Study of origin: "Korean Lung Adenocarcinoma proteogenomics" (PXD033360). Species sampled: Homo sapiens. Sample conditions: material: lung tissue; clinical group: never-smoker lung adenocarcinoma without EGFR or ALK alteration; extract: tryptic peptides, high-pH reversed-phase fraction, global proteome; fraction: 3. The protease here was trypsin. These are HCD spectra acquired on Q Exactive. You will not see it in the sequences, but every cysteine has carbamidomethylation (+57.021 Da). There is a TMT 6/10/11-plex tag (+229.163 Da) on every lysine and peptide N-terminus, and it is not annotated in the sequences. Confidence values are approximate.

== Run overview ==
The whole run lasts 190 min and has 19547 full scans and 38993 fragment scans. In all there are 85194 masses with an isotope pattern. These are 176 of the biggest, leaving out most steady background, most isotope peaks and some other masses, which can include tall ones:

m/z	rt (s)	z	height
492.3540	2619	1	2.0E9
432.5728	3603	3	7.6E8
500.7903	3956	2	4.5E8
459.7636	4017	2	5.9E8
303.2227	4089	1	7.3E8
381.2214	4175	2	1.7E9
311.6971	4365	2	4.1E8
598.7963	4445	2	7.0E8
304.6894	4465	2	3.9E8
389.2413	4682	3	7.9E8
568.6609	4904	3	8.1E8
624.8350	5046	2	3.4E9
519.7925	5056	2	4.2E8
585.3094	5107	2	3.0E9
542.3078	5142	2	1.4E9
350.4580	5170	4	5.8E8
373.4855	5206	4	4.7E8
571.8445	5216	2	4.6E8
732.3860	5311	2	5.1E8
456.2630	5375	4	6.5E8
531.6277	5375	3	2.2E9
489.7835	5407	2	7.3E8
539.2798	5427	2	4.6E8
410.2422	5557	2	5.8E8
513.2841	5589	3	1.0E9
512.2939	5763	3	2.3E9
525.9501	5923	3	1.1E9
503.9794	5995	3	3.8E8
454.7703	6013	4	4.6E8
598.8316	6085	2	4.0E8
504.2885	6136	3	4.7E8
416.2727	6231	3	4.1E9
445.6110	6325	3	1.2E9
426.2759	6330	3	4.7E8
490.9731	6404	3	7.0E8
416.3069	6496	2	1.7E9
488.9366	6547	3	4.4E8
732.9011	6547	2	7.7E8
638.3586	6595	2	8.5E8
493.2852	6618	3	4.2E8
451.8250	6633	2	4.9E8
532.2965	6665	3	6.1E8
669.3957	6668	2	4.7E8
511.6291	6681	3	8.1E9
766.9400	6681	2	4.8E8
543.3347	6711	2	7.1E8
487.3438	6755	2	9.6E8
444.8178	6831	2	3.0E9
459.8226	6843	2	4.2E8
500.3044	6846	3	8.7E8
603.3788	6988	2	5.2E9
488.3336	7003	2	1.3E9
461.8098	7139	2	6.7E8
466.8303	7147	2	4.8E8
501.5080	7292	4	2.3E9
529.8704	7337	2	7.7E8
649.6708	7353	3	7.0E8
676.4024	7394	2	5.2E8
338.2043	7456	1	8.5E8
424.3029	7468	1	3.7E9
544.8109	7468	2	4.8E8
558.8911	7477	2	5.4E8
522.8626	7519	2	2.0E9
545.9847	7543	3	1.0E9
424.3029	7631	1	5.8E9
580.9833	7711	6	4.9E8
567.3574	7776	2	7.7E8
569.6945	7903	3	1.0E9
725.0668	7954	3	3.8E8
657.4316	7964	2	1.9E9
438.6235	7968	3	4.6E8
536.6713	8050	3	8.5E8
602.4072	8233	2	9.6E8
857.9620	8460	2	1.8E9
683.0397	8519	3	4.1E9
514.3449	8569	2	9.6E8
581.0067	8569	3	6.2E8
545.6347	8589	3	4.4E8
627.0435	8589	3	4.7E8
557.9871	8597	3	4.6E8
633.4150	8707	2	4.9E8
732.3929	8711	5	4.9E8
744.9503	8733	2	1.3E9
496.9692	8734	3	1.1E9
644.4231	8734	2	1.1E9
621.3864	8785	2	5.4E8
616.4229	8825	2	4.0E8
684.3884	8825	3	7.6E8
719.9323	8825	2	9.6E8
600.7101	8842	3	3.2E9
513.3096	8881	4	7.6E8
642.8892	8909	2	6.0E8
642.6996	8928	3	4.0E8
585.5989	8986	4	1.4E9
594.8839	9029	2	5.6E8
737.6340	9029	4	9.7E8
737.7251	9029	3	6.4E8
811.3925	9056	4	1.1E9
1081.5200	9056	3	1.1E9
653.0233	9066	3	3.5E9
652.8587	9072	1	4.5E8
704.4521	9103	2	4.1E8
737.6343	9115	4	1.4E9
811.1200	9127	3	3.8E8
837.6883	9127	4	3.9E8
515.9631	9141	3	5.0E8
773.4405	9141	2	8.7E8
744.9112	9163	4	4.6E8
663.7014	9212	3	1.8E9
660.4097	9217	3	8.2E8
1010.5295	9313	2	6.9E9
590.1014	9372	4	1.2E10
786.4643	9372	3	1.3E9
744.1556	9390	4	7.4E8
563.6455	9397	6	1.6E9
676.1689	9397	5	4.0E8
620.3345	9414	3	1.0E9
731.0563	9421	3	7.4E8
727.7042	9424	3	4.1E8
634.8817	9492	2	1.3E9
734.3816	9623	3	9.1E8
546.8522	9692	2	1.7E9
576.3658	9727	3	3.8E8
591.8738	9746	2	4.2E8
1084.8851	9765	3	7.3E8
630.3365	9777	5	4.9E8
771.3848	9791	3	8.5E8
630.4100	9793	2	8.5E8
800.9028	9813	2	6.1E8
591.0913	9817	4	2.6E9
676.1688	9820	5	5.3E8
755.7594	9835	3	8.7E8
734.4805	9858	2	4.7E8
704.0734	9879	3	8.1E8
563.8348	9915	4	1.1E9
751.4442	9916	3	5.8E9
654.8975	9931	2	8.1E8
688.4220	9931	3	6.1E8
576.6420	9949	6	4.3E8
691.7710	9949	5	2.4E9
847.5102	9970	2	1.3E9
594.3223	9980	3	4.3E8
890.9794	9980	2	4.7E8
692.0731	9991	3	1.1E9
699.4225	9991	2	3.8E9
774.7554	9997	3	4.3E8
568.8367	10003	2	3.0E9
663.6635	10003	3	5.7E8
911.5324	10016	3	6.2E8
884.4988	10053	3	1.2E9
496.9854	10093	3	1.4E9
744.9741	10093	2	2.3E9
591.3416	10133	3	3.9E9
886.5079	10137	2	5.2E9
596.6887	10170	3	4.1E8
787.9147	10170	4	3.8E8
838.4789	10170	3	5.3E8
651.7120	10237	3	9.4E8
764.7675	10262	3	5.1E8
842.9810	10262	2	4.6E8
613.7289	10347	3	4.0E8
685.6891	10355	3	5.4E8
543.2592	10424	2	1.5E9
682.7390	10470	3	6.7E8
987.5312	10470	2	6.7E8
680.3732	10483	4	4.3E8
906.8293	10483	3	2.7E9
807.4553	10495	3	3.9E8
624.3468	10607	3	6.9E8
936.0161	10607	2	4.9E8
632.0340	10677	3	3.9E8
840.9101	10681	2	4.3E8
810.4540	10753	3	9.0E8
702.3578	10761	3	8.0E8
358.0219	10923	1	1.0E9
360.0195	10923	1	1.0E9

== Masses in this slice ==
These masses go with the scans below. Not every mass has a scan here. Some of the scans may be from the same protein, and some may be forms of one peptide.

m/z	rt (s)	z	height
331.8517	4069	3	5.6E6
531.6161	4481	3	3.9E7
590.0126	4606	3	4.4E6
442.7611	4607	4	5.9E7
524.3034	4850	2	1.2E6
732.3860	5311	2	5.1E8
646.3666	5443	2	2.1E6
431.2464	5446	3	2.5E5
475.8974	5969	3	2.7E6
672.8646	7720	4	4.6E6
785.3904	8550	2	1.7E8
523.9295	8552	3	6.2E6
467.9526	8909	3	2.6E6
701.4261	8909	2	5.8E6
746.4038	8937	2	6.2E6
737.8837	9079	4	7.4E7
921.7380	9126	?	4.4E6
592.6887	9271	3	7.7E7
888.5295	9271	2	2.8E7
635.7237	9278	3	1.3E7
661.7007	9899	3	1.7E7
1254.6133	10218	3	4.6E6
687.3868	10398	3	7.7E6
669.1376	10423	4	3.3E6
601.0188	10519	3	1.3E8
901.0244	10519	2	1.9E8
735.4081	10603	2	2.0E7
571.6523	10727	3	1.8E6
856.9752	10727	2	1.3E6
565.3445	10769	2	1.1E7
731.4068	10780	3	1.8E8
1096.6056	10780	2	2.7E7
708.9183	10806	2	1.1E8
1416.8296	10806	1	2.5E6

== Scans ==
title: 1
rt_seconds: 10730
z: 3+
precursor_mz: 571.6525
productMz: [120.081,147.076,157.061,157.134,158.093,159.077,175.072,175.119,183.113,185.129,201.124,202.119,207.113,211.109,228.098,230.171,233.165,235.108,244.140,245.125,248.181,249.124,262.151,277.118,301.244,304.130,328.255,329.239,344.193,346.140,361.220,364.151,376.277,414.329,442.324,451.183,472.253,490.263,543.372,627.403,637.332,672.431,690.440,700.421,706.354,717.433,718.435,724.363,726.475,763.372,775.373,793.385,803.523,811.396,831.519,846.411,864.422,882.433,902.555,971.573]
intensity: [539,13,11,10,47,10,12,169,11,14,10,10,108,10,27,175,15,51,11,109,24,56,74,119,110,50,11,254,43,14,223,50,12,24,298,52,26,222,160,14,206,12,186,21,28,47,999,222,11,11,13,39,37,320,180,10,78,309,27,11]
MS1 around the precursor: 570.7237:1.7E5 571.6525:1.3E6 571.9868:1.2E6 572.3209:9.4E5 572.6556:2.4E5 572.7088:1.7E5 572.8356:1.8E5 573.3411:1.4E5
Annotation:
175.12  y1 +R
262.15  y2 +S
361.22  y3 +V
490.26  y4 +E
637.33  y5 +F
724.36  y6 +S
811.40  y7 +S
882.43  y8 +A
329.24  b1 +V
442.32  b2 +L
718.44  b4 +EF
831.52  b5 +L
902.56  b6 +A
158.09  y1-NH3
244.14  y2-H2O
245.13  y2-NH3
344.19  y3-NH3
472.25  y4-H2O
706.35  y6-H2O
793.39  y7-H2O
864.42  y8-H2O
700.42  b4-H2O
971.57  b7-H2O
301.24  a1
414.33  a2
543.37  a3
690.44  a4
803.52  a5
147.08  SS-CO internal
157.06  SS-H2O internal
157.13  LA-CO internal
159.08  AS internal
175.07  SS internal
185.13  LA internal
207.11  SF-CO internal
235.11  SF internal
249.12  EF-CO internal
277.12  EF internal
346.14  SFE-H2O internal
364.15  SFE internal
451.18  SSFE internal
120.08  imm. F
230.17  cleaved tag
Top hit: VLEFLASSFEVSR [very strong, 99%]
From: Periodic tryptophan protein 2 homolog (PWP2, Q15269)

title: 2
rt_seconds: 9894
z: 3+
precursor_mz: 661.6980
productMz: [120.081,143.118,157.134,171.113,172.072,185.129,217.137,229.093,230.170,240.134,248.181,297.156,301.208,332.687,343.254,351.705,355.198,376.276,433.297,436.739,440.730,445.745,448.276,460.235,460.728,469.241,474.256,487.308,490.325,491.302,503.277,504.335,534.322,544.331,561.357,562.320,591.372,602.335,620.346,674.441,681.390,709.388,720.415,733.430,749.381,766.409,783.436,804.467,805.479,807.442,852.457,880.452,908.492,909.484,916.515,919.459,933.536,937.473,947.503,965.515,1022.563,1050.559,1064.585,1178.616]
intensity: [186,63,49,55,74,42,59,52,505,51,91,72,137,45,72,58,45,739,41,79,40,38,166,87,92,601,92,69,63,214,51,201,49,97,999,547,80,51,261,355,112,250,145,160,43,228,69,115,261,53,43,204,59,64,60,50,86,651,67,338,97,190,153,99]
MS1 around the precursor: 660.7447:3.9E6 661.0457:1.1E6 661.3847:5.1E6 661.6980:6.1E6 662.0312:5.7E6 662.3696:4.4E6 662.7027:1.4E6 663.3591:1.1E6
Annotation:
376.28  y1 +K
504.34  y2 +Q
561.36  y3 +G
674.44  y4 +L
805.48  y5 +M
933.54  y6 +Q
301.21  b1 +A
448.28  b2 +F
562.32  b3 +N
709.39  b4 +F
766.41  b5 +G
880.45  b6 +N
937.47  b7 +G
1050.56  b8 +L
1178.62  b9 +Q
487.31  y2-NH3
544.33  y3-NH3
916.52  y6-NH3
749.38  b5-NH3
919.46  b7-H2O
534.32  a3
681.39  a4
852.46  a6
909.48  a7
1022.56  a8
143.12  GL-CO internal
171.11  GL internal
172.07  GN internal
229.09  GNG internal
120.08  imm. F
230.17  cleaved tag
Top hit: AFNFGNGLQMLGQK [very strong, 99%]
From: Fatty acid CoA ligase Acsl3 (ACSL3, O95573)

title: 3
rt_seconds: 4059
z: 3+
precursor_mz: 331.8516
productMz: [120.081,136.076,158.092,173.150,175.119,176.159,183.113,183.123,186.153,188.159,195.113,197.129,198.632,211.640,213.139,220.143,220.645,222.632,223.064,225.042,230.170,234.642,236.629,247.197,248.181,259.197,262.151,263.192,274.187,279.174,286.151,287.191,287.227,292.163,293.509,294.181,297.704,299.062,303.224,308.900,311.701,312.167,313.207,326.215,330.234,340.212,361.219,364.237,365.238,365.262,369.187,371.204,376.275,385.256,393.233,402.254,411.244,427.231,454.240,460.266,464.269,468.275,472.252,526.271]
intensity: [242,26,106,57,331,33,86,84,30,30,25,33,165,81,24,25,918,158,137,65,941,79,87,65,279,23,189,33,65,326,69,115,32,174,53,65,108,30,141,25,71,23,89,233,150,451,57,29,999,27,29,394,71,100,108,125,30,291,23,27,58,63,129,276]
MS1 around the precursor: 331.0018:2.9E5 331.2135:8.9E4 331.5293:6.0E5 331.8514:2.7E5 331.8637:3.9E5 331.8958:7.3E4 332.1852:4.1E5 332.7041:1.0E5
Annotation: no ion series assigned
Top hit: no peptide assigned

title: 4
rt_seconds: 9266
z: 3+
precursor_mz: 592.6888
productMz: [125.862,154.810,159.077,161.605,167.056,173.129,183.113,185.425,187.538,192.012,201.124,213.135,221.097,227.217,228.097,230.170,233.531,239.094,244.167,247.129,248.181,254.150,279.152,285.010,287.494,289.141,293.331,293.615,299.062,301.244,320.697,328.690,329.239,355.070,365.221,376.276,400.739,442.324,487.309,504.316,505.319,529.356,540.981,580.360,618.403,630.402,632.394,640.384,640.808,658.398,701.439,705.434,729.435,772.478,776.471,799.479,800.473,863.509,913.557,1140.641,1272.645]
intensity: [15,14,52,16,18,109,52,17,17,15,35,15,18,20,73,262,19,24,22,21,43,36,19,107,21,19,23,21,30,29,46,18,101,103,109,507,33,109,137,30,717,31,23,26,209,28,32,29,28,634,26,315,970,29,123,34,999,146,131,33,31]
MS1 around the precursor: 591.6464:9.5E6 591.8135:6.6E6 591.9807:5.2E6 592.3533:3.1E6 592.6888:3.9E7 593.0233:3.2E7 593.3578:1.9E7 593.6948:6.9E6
Annotation:
376.28  y1 +K
505.32  y2 +E
618.40  y3 +L
705.43  y4 +S
776.47  y5 +A
863.51  y6 +S
329.24  b1 +V
442.32  b2 +L
529.36  b3 +S
658.40  b4 +E
729.44  b5 +A
800.47  b6 +A
913.56  b7 +I
487.31  y2-H2O
640.38  b4-H2O
1140.64  b10-H2O
301.24  a1
630.40  a4
701.44  a5
772.48  a6
159.08  SA internal
173.13  LS-CO internal
183.11  LS-H2O internal
201.12  LS internal
230.17  cleaved tag
Top hit: VLSEAAISASLEK [very strong, 99%]
From: Fatty acid CoA ligase Acsl3 (ACSL3, O95573)

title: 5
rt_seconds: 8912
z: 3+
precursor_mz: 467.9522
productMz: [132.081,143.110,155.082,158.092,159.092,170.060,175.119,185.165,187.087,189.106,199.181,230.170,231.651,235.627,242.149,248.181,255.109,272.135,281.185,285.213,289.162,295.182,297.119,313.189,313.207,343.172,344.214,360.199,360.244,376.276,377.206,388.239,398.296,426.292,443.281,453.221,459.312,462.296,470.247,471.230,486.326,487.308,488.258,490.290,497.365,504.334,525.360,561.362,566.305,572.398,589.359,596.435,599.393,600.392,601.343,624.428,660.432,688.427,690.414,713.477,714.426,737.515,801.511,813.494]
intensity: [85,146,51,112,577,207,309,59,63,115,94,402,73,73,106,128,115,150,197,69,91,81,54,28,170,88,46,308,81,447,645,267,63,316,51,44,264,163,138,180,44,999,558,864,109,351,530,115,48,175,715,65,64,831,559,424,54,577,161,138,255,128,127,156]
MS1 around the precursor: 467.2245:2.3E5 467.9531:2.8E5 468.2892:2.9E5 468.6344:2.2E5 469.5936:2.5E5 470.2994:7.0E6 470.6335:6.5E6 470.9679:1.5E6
Annotation:
175.12  y1 +R
289.16  y2 +N
360.20  y3 +A
488.26  y4 +Q
601.34  y5 +L
714.43  y6 +L
813.49  y7 +V
377.21  b1 +M[Oxidation]
490.29  b2 +L
589.36  b3 +V
688.43  b4 +V
801.51  b5 +L
158.09  y1-NH3
272.14  y2-NH3
343.17  y3-NH3
470.25  y4-H2O
471.23  y4-NH3
426.29  b2-CH4SO
525.36  b3-CH4SO
624.43  b4-CH4SO
737.52  b5-CH4SO
462.30  a2
561.36  a3
660.43  a4
242.15  LQ internal
313.19  LQA internal
230.17  cleaved tag
Top hit: M[Oxidation]LVVLLQANR [very strong, 99%]
From: Annexin A5 (ANXA5, P08758)

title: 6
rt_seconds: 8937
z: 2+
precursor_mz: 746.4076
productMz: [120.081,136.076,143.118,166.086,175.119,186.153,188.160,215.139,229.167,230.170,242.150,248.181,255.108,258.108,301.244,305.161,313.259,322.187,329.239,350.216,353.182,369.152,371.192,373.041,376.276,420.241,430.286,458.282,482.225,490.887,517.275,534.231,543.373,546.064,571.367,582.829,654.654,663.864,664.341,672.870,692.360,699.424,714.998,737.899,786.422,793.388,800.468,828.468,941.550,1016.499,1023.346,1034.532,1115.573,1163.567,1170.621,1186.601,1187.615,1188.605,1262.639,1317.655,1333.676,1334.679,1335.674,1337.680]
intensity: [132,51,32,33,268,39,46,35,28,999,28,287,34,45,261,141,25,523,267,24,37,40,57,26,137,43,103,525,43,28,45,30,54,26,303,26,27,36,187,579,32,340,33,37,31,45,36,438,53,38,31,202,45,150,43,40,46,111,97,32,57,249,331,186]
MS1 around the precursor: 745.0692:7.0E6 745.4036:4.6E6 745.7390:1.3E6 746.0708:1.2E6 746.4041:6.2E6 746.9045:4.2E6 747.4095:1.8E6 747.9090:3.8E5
Annotation:
166.09  y1 +F
322.19  y2 +R
664.34  y5 +LND
793.39  y6 +E
1034.53  y8 +LQ
1163.57  y9 +E
329.24  b1 +V
458.28  b2 +E
571.37  b3 +L
699.42  b4 +Q
828.47  b5 +E
941.55  b6 +L
1170.62  b8 +ND
663.86  b9^2 +R
305.16  y2-NH3
534.23  y4-NH3
301.24  a1
430.29  a2
543.37  a3
800.47  a5
242.15  LQ internal
258.11  QE internal
353.18  ELQ-H2O internal
371.19  ELQ internal
120.08  imm. F
230.17  cleaved tag
Top hit: VELQELNDRF [strong, 90%]
From: Vimentin (VIM, P08670) (or a close relative)

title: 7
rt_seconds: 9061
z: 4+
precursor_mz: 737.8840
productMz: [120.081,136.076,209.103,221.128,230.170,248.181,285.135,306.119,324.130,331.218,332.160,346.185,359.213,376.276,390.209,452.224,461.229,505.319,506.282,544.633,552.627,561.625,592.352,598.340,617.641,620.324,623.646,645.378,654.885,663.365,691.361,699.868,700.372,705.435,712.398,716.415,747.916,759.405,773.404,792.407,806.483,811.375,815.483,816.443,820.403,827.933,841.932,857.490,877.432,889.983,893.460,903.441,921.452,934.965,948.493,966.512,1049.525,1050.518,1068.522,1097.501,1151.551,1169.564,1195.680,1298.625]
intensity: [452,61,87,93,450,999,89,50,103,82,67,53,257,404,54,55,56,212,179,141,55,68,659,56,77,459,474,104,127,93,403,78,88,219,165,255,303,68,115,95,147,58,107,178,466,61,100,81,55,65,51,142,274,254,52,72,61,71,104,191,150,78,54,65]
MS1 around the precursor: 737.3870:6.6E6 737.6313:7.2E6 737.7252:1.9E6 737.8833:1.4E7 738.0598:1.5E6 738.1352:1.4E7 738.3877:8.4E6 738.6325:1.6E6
Annotation: no ion series assigned
Top hit: unassigned
A peptide near this m/z would explain some peaks: TVTNAVVTVPAYFNDSQR, charge 3, m/z 737.73; its peaks: y3 390.21, b4 645.38, b5 716.42, b6 815.48, y9 1097.50

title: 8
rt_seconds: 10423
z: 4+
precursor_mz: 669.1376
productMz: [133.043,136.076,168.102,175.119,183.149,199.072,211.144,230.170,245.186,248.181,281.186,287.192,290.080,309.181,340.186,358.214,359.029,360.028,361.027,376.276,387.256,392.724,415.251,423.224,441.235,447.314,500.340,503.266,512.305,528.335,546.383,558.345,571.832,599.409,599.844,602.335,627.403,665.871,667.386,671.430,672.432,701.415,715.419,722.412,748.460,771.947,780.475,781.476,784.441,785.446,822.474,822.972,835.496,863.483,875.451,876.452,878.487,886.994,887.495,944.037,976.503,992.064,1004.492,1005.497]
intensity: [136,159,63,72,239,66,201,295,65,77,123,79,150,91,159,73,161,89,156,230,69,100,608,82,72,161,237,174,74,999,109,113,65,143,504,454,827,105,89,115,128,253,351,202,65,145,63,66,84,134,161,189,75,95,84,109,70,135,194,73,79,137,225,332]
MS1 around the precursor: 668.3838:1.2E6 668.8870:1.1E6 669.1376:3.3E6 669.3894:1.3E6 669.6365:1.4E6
Annotation:
376.28  y1 +K
447.31  y2 +A
546.38  y3 +V
748.46  y5 +AM
863.48  y6 +D
287.19  b1 +G
415.25  b2 +Q
528.34  b3 +L
627.40  b4 +V
387.26  a2
500.34  a3
599.41  a4
340.19  PLE internal
441.24  PLET internal
230.17  cleaved tag
Top hit: GQLVPLETVLDM[Oxidation]LRDAMVAK [strong, 85%]
From: Adenylate kinase isoenzyme 1 (AK1, P00568)

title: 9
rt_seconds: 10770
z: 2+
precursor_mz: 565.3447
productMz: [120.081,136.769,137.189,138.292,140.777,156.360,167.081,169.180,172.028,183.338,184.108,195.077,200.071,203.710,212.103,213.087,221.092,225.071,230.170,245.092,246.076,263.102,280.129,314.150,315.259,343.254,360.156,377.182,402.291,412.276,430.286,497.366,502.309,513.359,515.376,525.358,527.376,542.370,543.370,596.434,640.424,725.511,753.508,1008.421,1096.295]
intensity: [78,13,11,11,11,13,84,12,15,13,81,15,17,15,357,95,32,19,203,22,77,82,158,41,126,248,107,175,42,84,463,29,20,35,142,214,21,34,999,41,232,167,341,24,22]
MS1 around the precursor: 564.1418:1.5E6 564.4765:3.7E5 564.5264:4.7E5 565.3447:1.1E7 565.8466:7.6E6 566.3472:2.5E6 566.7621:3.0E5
Annotation:
280.13  y2 +NF
377.18  y3 +P
343.25  b1 +I
430.29  b2 +S
543.37  b3 +L
640.42  b4 +P
753.51  b5 +L
263.10  y2-NH3
360.16  y3-NH3
412.28  b2-H2O
525.36  b3-H2O
315.26  a1
402.29  a2
515.38  a3
725.51  a5
184.11  PN-CO internal
212.10  PN internal
120.08  imm. F
230.17  cleaved tag
Top hit: ISLPLPNF [very strong, 98%]
From: Vimentin (VIM, P08670) (or a close relative)

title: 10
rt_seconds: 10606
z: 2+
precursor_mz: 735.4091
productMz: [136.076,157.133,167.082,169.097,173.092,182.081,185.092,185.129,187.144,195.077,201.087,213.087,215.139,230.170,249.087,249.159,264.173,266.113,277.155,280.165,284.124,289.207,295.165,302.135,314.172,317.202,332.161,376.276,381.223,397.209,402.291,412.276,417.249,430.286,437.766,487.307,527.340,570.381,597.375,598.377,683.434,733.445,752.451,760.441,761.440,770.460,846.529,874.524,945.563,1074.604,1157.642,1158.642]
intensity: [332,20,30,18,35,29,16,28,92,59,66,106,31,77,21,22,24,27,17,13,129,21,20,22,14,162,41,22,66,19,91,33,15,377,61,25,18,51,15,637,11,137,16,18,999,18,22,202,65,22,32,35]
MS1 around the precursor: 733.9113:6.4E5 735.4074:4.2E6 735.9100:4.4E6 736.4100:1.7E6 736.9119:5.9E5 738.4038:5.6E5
Annotation:
182.08  y1 +Y
295.17  y2 +L
317.20  b1 +S
430.29  b2 +I
527.34  b3 +P
598.38  b4 +A
761.44  b5 +Y
874.52  b6 +L
945.56  b7 +A
1074.60  b8 +E
277.16  y2-H2O
412.28  b2-H2O
1157.64  b9-H2O
289.21  a1
402.29  a2
570.38  a4
733.45  a5
846.53  a6
157.13  LA-CO internal
169.10  PA internal
173.09  AE-CO internal
185.13  LA internal
187.14  TL-CO internal
201.09  AE internal
215.14  TL internal
284.12  AET-H2O internal
302.14  AET internal
314.17  LAE internal
332.16  PAY internal
136.08  imm. Y
230.17  cleaved tag
1158.64  b9-H2O iso1
Top hit: SIPAYLAETLY [very strong, 99%]
From: Annexin A5 (ANXA5, P08758)

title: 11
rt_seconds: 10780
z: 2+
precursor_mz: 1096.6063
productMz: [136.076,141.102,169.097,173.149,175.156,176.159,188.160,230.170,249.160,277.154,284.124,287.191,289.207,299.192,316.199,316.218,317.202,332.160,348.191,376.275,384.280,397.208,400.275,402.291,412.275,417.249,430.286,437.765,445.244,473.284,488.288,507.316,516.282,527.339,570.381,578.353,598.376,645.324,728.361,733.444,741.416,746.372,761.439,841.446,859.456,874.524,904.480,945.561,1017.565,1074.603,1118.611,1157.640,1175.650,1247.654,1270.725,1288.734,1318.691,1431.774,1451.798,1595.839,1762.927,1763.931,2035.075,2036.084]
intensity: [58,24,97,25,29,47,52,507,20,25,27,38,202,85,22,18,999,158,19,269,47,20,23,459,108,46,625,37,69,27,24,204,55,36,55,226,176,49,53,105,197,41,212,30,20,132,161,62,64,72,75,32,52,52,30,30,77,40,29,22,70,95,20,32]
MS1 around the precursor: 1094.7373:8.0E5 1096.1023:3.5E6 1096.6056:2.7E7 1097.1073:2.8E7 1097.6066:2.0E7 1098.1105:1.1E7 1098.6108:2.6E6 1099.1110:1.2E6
Compared with scan 10, the neutral mass is about 722.39 Da heavier. Recurring here: that scan's b1, b2, b3, b4, b5, b6, b7 and b8. Shifted by that mass: scan 10's y1 to 904.48 (y5 here), y2 to 1017.57 (y6 here).
Annotation:
376.28  y1 +K
507.32  y2 +M
578.35  y3 +A
741.42  y4 +Y
904.48  y5 +Y
1017.57  y6 +L
1118.61  y7 +T
1247.65  y8 +E
1318.69  y9 +A
1431.77  y10 +L
1762.93  y13 +PAY
317.20  b1 +S
430.29  b2 +I
527.34  b3 +P
598.38  b4 +A
761.44  b5 +Y
874.52  b6 +L
945.56  b7 +A
1074.60  b8 +E
1175.65  b9 +T
1288.73  b10 +L
1451.80  b11 +Y
412.28  b2-H2O
1157.64  b9-H2O
1270.73  b10-H2O
289.21  a1
402.29  a2
570.38  a4
733.44  a5
141.10  PA-CO internal
169.10  PA internal
249.16  YL-CO internal
277.15  YL internal
332.16  PAY internal
348.19  AYL internal
445.24  IPAY internal
516.28  PAYLA internal
645.32  PAYLAE internal
136.08  imm. Y
230.17  cleaved tag
1763.93  y13 iso1
Top hit: SIPAYLAETLYYAMK [very strong, 99%]
From: Annexin A5 (ANXA5, P08758)

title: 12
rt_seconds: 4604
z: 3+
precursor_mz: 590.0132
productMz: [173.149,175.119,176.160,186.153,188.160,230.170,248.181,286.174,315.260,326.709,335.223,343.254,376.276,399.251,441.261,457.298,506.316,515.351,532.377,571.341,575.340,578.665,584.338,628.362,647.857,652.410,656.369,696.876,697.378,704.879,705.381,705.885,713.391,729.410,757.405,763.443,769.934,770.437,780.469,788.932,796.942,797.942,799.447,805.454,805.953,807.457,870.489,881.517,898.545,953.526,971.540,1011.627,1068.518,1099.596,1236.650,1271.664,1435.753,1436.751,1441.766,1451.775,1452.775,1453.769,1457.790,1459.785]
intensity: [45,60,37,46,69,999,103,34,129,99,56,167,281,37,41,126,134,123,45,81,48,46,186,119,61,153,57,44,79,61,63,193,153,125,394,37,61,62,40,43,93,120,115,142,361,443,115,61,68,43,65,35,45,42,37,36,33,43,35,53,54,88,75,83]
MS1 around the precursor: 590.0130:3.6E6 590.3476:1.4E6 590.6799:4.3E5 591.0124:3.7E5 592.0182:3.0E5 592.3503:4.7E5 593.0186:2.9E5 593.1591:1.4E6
Annotation:
376.28  y1 +K
532.38  y2 +R
335.22  y3^2 +H
399.25  y4^2 +Q
898.55  y5 +T
1011.63  y6 +I
506.32  y6^2
656.37  y9^2 +NGE
713.39  y10^2 +N
343.25  b1 +L
457.30  b2 +N
571.34  b3 +N
628.36  b4 +G
757.41  b5 +E
870.49  b6 +I
971.54  b7 +T
1099.60  b8 +Q
1236.65  b9 +H
696.88  b10^2 +R
515.35  y2-NH3
652.41  y3-NH3
326.71  y3-NH3^2
780.47  y4-NH3
881.52  y5-NH3
441.26  y5-NH3^2
647.86  y9-NH3^2
704.88  y10-NH3^2
953.53  b7-H2O
315.26  a1
729.41  a5
584.34  p-NH3^3
230.17  cleaved tag
705.38  y10-NH3^2 iso1
Top hit: LNNGEITQHRK [very strong, 99%]
From: C4b-binding protein alpha chain (C4BPA, P04003)

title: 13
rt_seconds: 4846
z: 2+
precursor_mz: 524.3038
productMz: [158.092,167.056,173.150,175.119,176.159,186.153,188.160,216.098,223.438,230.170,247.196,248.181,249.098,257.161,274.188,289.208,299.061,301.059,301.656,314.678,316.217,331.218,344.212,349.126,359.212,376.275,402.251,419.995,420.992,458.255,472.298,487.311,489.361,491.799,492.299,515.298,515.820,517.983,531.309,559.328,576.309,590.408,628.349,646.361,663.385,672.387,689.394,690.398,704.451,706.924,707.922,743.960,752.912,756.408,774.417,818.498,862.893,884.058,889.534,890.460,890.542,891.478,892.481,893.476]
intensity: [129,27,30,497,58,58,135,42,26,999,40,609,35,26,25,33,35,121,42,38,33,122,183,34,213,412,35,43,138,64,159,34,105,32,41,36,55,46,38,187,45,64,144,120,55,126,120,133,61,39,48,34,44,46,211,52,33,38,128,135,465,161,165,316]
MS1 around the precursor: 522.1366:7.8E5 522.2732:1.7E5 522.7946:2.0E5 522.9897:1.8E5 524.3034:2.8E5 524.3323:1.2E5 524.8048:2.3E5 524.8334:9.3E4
Annotation:
175.12  y1 +R
274.19  y2 +V
402.25  y3 +Q
576.31  y5 +SS
689.39  y6 +L
359.21  b1 +E
472.30  b2 +L
559.33  b3 +S
646.36  b4 +S
774.42  b5 +Q
158.09  y1-NH3
257.16  y2-NH3
628.35  b4-H2O
756.41  b5-H2O
331.22  a1
515.30  p-H2O^2
230.17  cleaved tag
Top hit: ELSSQVR [moderate, 80%]
From: Ubinuclein-1 (UBN1, Q9NPG3), if the peptide is right

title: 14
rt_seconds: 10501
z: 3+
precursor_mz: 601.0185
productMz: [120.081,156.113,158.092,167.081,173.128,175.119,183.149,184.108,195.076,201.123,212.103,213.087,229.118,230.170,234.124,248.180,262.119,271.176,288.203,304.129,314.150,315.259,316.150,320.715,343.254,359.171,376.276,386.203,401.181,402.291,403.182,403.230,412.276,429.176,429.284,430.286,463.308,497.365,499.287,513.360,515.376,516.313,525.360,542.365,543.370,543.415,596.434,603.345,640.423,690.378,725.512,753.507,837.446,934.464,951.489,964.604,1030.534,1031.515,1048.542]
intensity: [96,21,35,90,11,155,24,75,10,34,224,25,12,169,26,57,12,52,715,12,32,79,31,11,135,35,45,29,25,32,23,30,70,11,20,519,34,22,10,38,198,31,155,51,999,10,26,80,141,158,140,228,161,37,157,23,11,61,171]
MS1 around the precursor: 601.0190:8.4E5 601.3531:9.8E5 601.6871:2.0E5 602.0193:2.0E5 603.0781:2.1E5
Relative to scan 9, this peptide measures about 671.36 Da heavier. Shared peaks include scan 9's b1, b2, b3, b4 and b5. Shifted by that mass: that scan's y2 to 951.49 (y8 here), y3 to 1048.54 (y9 here).
Annotation:
175.12  y1 +R
288.20  y2 +L
403.23  y3 +N[Deamidated]
516.31  y4 +L
603.35  y5 +S
690.38  y6 +S
837.45  y7 +F
951.49  y8 +N
1048.54  y9 +P
343.25  b1 +I
430.29  b2 +S
543.37  b3 +L
640.42  b4 +P
753.51  b5 +L
964.60  b7 +PN
158.09  y1-NH3
271.18  y2-NH3
386.20  y3-NH3
499.29  y4-NH3
934.46  y8-NH3
1030.53  y9-H2O
1031.52  y9-NH3
412.28  b2-H2O
525.36  b3-H2O
315.26  a1
402.29  a2
515.38  a3
725.51  a5
173.13  SL-CO internal
184.11  PN-CO internal
201.12  SL internal
212.10  PN internal
229.12  LN[Deamidated] internal
234.12  NF-CO internal
262.12  NF internal
316.15  SLN[Deamidated] internal
359.17  PNF internal
403.18  SSLN[Deamidated] internal
120.08  imm. F
230.17  cleaved tag
Top hit: ISLPLPNFSSLN[Deamidated]LR [very strong, 99%]
From: Vimentin (VIM, P08670)

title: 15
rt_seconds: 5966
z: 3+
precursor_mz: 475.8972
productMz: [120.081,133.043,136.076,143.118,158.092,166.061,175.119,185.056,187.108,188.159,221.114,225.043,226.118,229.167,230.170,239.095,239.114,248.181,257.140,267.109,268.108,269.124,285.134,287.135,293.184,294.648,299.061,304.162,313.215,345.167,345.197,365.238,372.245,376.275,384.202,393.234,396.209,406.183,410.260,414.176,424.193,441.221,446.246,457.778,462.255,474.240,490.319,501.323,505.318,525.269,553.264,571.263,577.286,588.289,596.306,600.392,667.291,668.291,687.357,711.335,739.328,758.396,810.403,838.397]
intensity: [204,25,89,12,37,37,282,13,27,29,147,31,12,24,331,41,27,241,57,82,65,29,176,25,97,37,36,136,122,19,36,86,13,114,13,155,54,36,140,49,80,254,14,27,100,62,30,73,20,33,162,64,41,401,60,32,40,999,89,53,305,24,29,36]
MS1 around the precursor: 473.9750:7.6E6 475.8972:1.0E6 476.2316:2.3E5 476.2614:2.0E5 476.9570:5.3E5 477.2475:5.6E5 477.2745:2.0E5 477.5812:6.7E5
Annotation:
175.12  y1 +R
304.16  y2 +E
441.22  y3 +H
221.11  y3^2
588.29  y4 +F
294.65  y4^2
687.36  y5 +V
758.40  y6 +A
393.23  b1 +Y
553.26  b2 +C
668.29  b3 +D
739.33  b4 +A
838.40  b5 +V
158.09  y1-NH3
287.14  y2-NH3
424.19  y3-NH3
571.26  y4-NH3
365.24  a1
525.27  a2
711.34  a4
810.40  a5
239.11  HE-CO internal
257.14  FH-CO internal
267.11  HE internal
285.13  FH internal
384.20  VFH internal
414.18  FHE internal
120.08  imm. F
133.04  imm. C(cam)
136.08  imm. Y
230.17  cleaved tag
Top hit: YCDAVFHER [very strong, 99%]
From: Transcriptional repressor CTCF (CTCF, P49711)

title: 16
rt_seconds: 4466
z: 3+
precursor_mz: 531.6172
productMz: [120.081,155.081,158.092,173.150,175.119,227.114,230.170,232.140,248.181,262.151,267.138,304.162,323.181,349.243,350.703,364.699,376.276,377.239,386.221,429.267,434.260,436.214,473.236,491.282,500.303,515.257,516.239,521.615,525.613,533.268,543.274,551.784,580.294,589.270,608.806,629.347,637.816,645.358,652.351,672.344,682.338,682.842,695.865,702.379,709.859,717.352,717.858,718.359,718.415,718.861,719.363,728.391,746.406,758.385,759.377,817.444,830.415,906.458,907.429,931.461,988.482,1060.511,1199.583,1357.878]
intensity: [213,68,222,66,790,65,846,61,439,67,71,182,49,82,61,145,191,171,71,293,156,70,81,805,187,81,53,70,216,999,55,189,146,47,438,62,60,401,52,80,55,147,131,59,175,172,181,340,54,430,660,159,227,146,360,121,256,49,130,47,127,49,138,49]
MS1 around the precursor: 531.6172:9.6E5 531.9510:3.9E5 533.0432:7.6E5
Annotation:
175.12  y1 +R
262.15  y2 +S
436.21  y4 +SS
533.27  y5 +P
267.14  y5^2
551.78  y11^2
580.29  y12^2 +G
608.81  y13^2 +G
377.24  b1 +F
434.26  b2 +G
491.28  b3 +G
645.36  b5 +PG
746.41  b6 +T
817.44  b7 +A
709.86  b13^2
158.09  y1-NH3
515.26  y5-H2O
516.24  y5-NH3
672.34  y6-NH3
758.39  y7-H2O
759.38  y7-NH3
830.42  y8-NH3
931.46  y9-NH3
988.48  y10-NH3
543.27  y11-NH3^2
1199.58  y13-NH3
728.39  b6-H2O
349.24  a1
525.61  p-H2O^3
155.08  GP internal
120.08  imm. F
230.17  cleaved tag
Top hit: FGGPGTASRPSSSR [very strong, 99%]
From: Vimentin (VIM, P08670)

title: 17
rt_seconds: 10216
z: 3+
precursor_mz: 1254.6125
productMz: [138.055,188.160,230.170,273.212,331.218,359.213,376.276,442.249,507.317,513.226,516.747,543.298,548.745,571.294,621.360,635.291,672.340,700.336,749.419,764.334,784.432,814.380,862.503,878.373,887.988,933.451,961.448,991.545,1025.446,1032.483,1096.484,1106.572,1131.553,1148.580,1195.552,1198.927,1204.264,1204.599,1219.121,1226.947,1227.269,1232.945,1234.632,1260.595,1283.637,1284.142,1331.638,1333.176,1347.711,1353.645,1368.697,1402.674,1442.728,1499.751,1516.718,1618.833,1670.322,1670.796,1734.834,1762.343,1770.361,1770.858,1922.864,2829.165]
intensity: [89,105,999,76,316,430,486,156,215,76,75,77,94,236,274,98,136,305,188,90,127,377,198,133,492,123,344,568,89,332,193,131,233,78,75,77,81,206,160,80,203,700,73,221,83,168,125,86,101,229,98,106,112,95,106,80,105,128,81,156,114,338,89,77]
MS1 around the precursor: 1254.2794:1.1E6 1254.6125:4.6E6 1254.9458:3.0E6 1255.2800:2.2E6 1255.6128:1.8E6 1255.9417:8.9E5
Annotation:
376.28  y1 +K
507.32  y2 +M
621.36  y3 +N
749.42  y4 +Q
862.50  y5 +I
991.55  y6 +E
1106.57  y7 +D
1234.63  y8 +Q
1347.71  y9 +L
887.99  y13^2
1219.12  y19^2
1283.64  y20^2 +E
1333.18  y21^2 +V
1368.70  y22^2 +A
359.21  b1 +E
635.29  b3 +M[Oxidation]E
764.33  b4 +E
878.37  b5 +N
1025.45  b6 +F
1096.48  b7 +A
1195.55  b8 +V
442.25  b2-CH4SO
571.29  b3-CH4SO
700.34  b4-CH4SO
814.38  b5-CH4SO
961.45  b6-CH4SO
1032.48  b7-CH4SO
1131.55  b8-CH4SO
1260.60  b9-CH4SO
1331.64  b10-CH4SO
1402.67  b11-CH4SO
1516.72  b12-CH4SO
1922.86  b15-CH4SO
331.22  a1
1232.95  p-CH4SO^3
230.17  cleaved tag
1284.14  y20^2 iso1
Top hit: EM[Oxidation]EENFAVEAANYQDTIGRLQDEIQNMK with an M+1 precursor [very strong, 99%]
From: Vimentin (VIM, P08670)

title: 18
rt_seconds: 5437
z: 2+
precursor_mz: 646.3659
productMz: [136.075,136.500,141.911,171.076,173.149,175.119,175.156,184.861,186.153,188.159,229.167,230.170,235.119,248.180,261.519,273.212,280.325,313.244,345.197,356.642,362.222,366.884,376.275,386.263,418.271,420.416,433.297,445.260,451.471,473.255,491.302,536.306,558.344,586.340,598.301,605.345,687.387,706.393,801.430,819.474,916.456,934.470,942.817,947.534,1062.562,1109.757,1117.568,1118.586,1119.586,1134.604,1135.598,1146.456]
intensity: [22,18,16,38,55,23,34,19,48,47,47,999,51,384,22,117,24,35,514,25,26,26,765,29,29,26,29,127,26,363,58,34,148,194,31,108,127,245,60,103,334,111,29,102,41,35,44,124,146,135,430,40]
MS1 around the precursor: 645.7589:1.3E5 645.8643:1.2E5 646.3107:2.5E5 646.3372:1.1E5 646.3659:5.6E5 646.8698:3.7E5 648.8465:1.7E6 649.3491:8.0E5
Annotation:
376.28  y1 +K
491.30  y2 +D
605.35  y3 +N
706.39  y4 +T
819.47  y5 +L
947.53  y6 +Q
345.20  b1 +D
473.26  b2 +Q
586.34  b3 +L
687.39  b4 +T
801.43  b5 +N
916.46  b6 +D
445.26  a2
558.34  a3
230.17  cleaved tag
Top hit: DQLTNDK [very strong, 99%]
From: Vimentin (VIM, P08670)

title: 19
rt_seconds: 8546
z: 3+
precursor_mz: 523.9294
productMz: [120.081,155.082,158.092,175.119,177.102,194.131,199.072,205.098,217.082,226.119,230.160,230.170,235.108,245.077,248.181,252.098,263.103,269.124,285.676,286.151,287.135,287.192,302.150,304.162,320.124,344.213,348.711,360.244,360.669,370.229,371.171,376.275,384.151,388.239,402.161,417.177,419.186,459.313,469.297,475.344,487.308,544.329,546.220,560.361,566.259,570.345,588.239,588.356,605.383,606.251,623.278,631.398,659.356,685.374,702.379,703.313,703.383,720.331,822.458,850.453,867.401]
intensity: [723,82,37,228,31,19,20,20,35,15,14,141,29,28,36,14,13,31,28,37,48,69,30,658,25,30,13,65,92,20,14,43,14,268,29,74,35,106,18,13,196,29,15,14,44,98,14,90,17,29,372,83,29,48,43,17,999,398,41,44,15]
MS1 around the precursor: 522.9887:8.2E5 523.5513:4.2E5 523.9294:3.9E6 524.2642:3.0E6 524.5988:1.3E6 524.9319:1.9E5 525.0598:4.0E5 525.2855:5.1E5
Annotation:
175.12  y1 +R
304.16  y2 +E
419.19  y3 +D
566.26  y4 +F
623.28  y5 +G
720.33  y6 +P
360.67  y6^2
867.40  y7 +F
287.19  b1 +G
388.24  b2 +T
487.31  b3 +V
588.36  b4 +T
703.38  b5 +D
850.45  b6 +F
158.09  y1-NH3
286.15  y2-H2O
287.14  y2-NH3
402.16  y3-NH3
606.25  y5-NH3
370.23  b2-H2O
469.30  b3-H2O
570.35  b4-H2O
685.37  b5-H2O
360.24  a2
459.31  a3
560.36  a4
822.46  a6
155.08  PG internal
177.10  GF-CO internal
199.07  TD-H2O internal
205.10  GF internal
217.08  TD internal
235.11  DF-CO internal
245.08  DE internal
263.10  DF internal
302.15  FPG internal
320.12  GFD internal
417.18  DFPG internal
546.22  PGFDE internal
120.08  imm. F
230.17  cleaved tag
Top hit: GTVTDFPGFDER [very strong, 99%]
From: Annexin A5 (ANXA5, P08758)

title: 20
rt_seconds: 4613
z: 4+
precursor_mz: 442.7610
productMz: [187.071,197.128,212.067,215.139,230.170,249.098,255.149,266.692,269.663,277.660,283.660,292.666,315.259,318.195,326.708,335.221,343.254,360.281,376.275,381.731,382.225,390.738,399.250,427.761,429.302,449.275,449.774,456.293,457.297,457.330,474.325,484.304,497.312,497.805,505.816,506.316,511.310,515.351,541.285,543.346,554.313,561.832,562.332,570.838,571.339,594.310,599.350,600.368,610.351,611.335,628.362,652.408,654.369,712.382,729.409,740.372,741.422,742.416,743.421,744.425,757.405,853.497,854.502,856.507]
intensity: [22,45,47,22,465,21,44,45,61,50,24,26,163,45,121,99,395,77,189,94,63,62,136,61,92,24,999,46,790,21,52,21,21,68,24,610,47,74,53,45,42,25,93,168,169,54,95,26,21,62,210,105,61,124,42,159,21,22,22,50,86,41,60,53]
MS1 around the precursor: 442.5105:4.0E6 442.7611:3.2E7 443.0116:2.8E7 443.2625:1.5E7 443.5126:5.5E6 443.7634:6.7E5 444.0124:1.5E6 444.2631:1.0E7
The same neutral mass as scan 12, at another charge and at about the same time. Recurring here: scan 12's b2, b3, b4, b5, y1, y3^2, y4^2 and y6^2.
Annotation:
376.28  y1 +K
266.69  y2^2 +R
335.22  y3^2 +H
399.25  y4^2 +Q
449.77  y5^2 +T
506.32  y6^2 +I
570.84  y7^2 +E
599.35  y8^2 +G
343.25  b1 +L
457.30  b2 +N
571.34  b3 +N
628.36  b4 +G
757.41  b5 +E
515.35  y2-NH3
652.41  y3-NH3
326.71  y3-NH3^2
390.74  y4-NH3^2
497.31  y6-H2O^2
497.81  y6-NH3^2
561.83  y7-H2O^2
554.31  b3-NH3
610.35  b4-H2O
611.34  b4-NH3
740.37  b5-NH3
315.26  a1
429.30  a2
543.35  a3
600.37  a4
729.41  a5
187.07  GE internal
197.13  IT-H2O internal
215.14  IT internal
230.17  cleaved tag
Top hit: LNNGEITQHRK [very strong, 99%]
From: C4b-binding protein alpha chain (C4BPA, P04003)

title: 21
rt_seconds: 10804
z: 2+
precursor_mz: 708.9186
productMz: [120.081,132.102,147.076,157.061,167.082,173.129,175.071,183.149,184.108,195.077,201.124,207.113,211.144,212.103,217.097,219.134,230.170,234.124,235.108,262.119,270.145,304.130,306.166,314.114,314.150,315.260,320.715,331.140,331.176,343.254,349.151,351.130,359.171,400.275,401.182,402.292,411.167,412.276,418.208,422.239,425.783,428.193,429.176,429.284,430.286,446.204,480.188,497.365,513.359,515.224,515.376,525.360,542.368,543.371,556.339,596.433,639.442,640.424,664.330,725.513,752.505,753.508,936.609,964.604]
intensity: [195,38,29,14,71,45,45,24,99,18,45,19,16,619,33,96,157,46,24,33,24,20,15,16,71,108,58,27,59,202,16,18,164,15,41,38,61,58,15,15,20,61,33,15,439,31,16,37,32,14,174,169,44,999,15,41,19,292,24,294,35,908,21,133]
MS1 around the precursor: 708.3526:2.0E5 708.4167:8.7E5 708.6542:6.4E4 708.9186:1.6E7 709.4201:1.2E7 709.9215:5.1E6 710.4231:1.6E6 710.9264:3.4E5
Against scan 9, the neutral mass is about 287.15 Da heavier. Shared peaks include that scan's b1, b2, b3, b4 and b5. Moved by the same mass: that scan's y3 to 664.33 (y6 here).
Annotation:
132.10  y1 +L
219.13  y2 +S
306.17  y3 +S
664.33  y6 +PNF
343.25  b1 +I
430.29  b2 +S
543.37  b3 +L
640.42  b4 +P
753.51  b5 +L
964.60  b7 +PN
201.12  y2-H2O
412.28  b2-H2O
525.36  b3-H2O
315.26  a1
402.29  a2
515.38  a3
725.51  a5
936.61  a7
147.08  SS-CO internal
157.06  SS-H2O internal
175.07  SS internal
183.15  LP-CO internal
184.11  PN-CO internal
207.11  FS-CO internal
211.14  LP internal
212.10  PN internal
217.10  FS-H2O internal
234.12  NF-CO internal
235.11  FS internal
262.12  NF internal
331.14  NFS-H2O internal
349.15  NFS internal
359.17  PNF internal
422.24  PLPN internal
446.20  PNFS internal
120.08  imm. F
230.17  cleaved tag
Top hit: ISLPLPNFSSL [very strong, 99%]
From: Vimentin (VIM, P08670)

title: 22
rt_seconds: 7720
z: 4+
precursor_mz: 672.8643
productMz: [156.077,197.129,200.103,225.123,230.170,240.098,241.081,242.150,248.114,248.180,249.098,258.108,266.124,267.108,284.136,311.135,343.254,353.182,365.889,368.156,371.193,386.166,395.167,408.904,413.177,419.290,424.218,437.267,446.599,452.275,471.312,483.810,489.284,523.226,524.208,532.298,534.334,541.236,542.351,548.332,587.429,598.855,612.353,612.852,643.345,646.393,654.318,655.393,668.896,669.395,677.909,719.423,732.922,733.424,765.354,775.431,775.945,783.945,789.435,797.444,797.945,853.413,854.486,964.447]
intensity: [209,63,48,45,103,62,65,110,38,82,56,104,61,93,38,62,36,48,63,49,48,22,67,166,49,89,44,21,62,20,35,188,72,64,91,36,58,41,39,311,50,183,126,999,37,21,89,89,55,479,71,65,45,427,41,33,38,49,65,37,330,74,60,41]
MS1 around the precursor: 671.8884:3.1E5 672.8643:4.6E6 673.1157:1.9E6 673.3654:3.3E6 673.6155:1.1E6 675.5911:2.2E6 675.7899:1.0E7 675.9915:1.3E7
Annotation:
156.08  y1 +H
284.14  y2 +Q
413.18  y3 +E
541.24  y4 +Q
654.32  y5 +I
853.41  y7 +AQ
587.43  b1 +K
419.29  b3^2 +LH
483.81  b4^2 +E
548.33  b5^2 +E
365.89  b5^3
612.85  b6^2 +E
408.90  b6^3
669.40  b7^2 +I
446.60  b7^3
733.42  b8^2 +Q
489.28  b8^3
797.95  b9^2 +E
532.30  b9^3
854.49  b10^2 +L
266.12  y2-H2O
267.11  y2-NH3
395.17  y3-H2O
523.23  y4-H2O
524.21  y4-NH3
765.35  y6-NH3
964.45  y8-NH3
789.44  b9-NH3^2
200.10  QA internal
240.10  QE-H2O internal
242.15  IQ internal
258.11  QE internal
353.18  EIQ-H2O internal
368.16  QEQ-H2O internal
371.19  EIQ internal
386.17  QEQ internal
230.17  cleaved tag
Top hit: KLHEEEIQELQAQIQEQH [very strong, 99%]
From: Vimentin (VIM, P08670)

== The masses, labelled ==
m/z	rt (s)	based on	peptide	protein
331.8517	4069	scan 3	unknown	-
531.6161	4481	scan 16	FGGPGTASRPSSSR	VIM
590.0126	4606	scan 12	LNNGEITQHRK	C4BPA
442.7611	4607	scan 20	LNNGEITQHRK	C4BPA
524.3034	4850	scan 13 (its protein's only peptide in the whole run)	ELSSQVR (uncertain)	UBN1, if the peptide is right (rests on one peptide)
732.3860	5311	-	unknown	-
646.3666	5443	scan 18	DQLTNDK	VIM
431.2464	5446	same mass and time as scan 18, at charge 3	DQLTNDK	VIM
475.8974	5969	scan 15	YCDAVFHER	CTCF
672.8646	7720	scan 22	KLHEEEIQELQAQIQEQH	VIM
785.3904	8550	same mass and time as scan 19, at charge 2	GTVTDFPGFDER	ANXA5
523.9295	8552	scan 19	GTVTDFPGFDER	ANXA5
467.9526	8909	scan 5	M[Oxidation]LVVLLQANR	ANXA5
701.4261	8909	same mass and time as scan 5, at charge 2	M[Oxidation]LVVLLQANR	ANXA5
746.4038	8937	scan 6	VELQELNDRF	VIM (or a close relative)
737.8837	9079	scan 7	unknown	-
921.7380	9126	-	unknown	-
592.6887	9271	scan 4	VLSEAAISASLEK	ACSL3
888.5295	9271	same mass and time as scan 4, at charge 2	VLSEAAISASLEK	ACSL3
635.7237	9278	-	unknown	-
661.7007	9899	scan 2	AFNFGNGLQMLGQK	ACSL3
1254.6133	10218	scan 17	EM[Oxidation]EENFAVEAANYQDTIGRLQDEIQNMK with an M+1 precursor	VIM
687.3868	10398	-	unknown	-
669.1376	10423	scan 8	GQLVPLETVLDM[Oxidation]LRDAMVAK	AK1
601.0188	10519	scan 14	ISLPLPNFSSLN[Deamidated]LR	VIM
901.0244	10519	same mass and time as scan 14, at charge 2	ISLPLPNFSSLN[Deamidated]LR	VIM
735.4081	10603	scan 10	SIPAYLAETLY	ANXA5
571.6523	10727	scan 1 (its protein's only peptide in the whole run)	VLEFLASSFEVSR	PWP2 (rests on one peptide)
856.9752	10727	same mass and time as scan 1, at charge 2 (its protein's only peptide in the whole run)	VLEFLASSFEVSR	PWP2 (rests on one peptide)
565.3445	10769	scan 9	ISLPLPNF	VIM (or a close relative)
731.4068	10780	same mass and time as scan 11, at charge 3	SIPAYLAETLYYAMK	ANXA5
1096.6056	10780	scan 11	SIPAYLAETLYYAMK	ANXA5
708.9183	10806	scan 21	ISLPLPNFSSL	VIM
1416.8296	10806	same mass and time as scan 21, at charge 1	ISLPLPNFSSL	VIM

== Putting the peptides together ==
- Scans 2 and 4: 2 peptides of Fatty acid CoA ligase Acsl3 (ACSL3, O95573). These scans cover residues 144-157 and 661-673 of its 720 residues.
- Scans 5, 10, 11 and 19: 4 peptides of Annexin A5 (ANXA5, P08758). These scans cover residues 7-18, 152-161 and 246-260 of its 320 residues.
- Scans 6, 9, 14, 16, 17, 18, 21 and 22: 8 peptides of Vimentin (VIM, P08670). These scans cover residues 15-28, 105-114, 162-168, 236-253, 346-373 and 411-424 of its 466 residues. 2 of the peptides could also come from a close relative.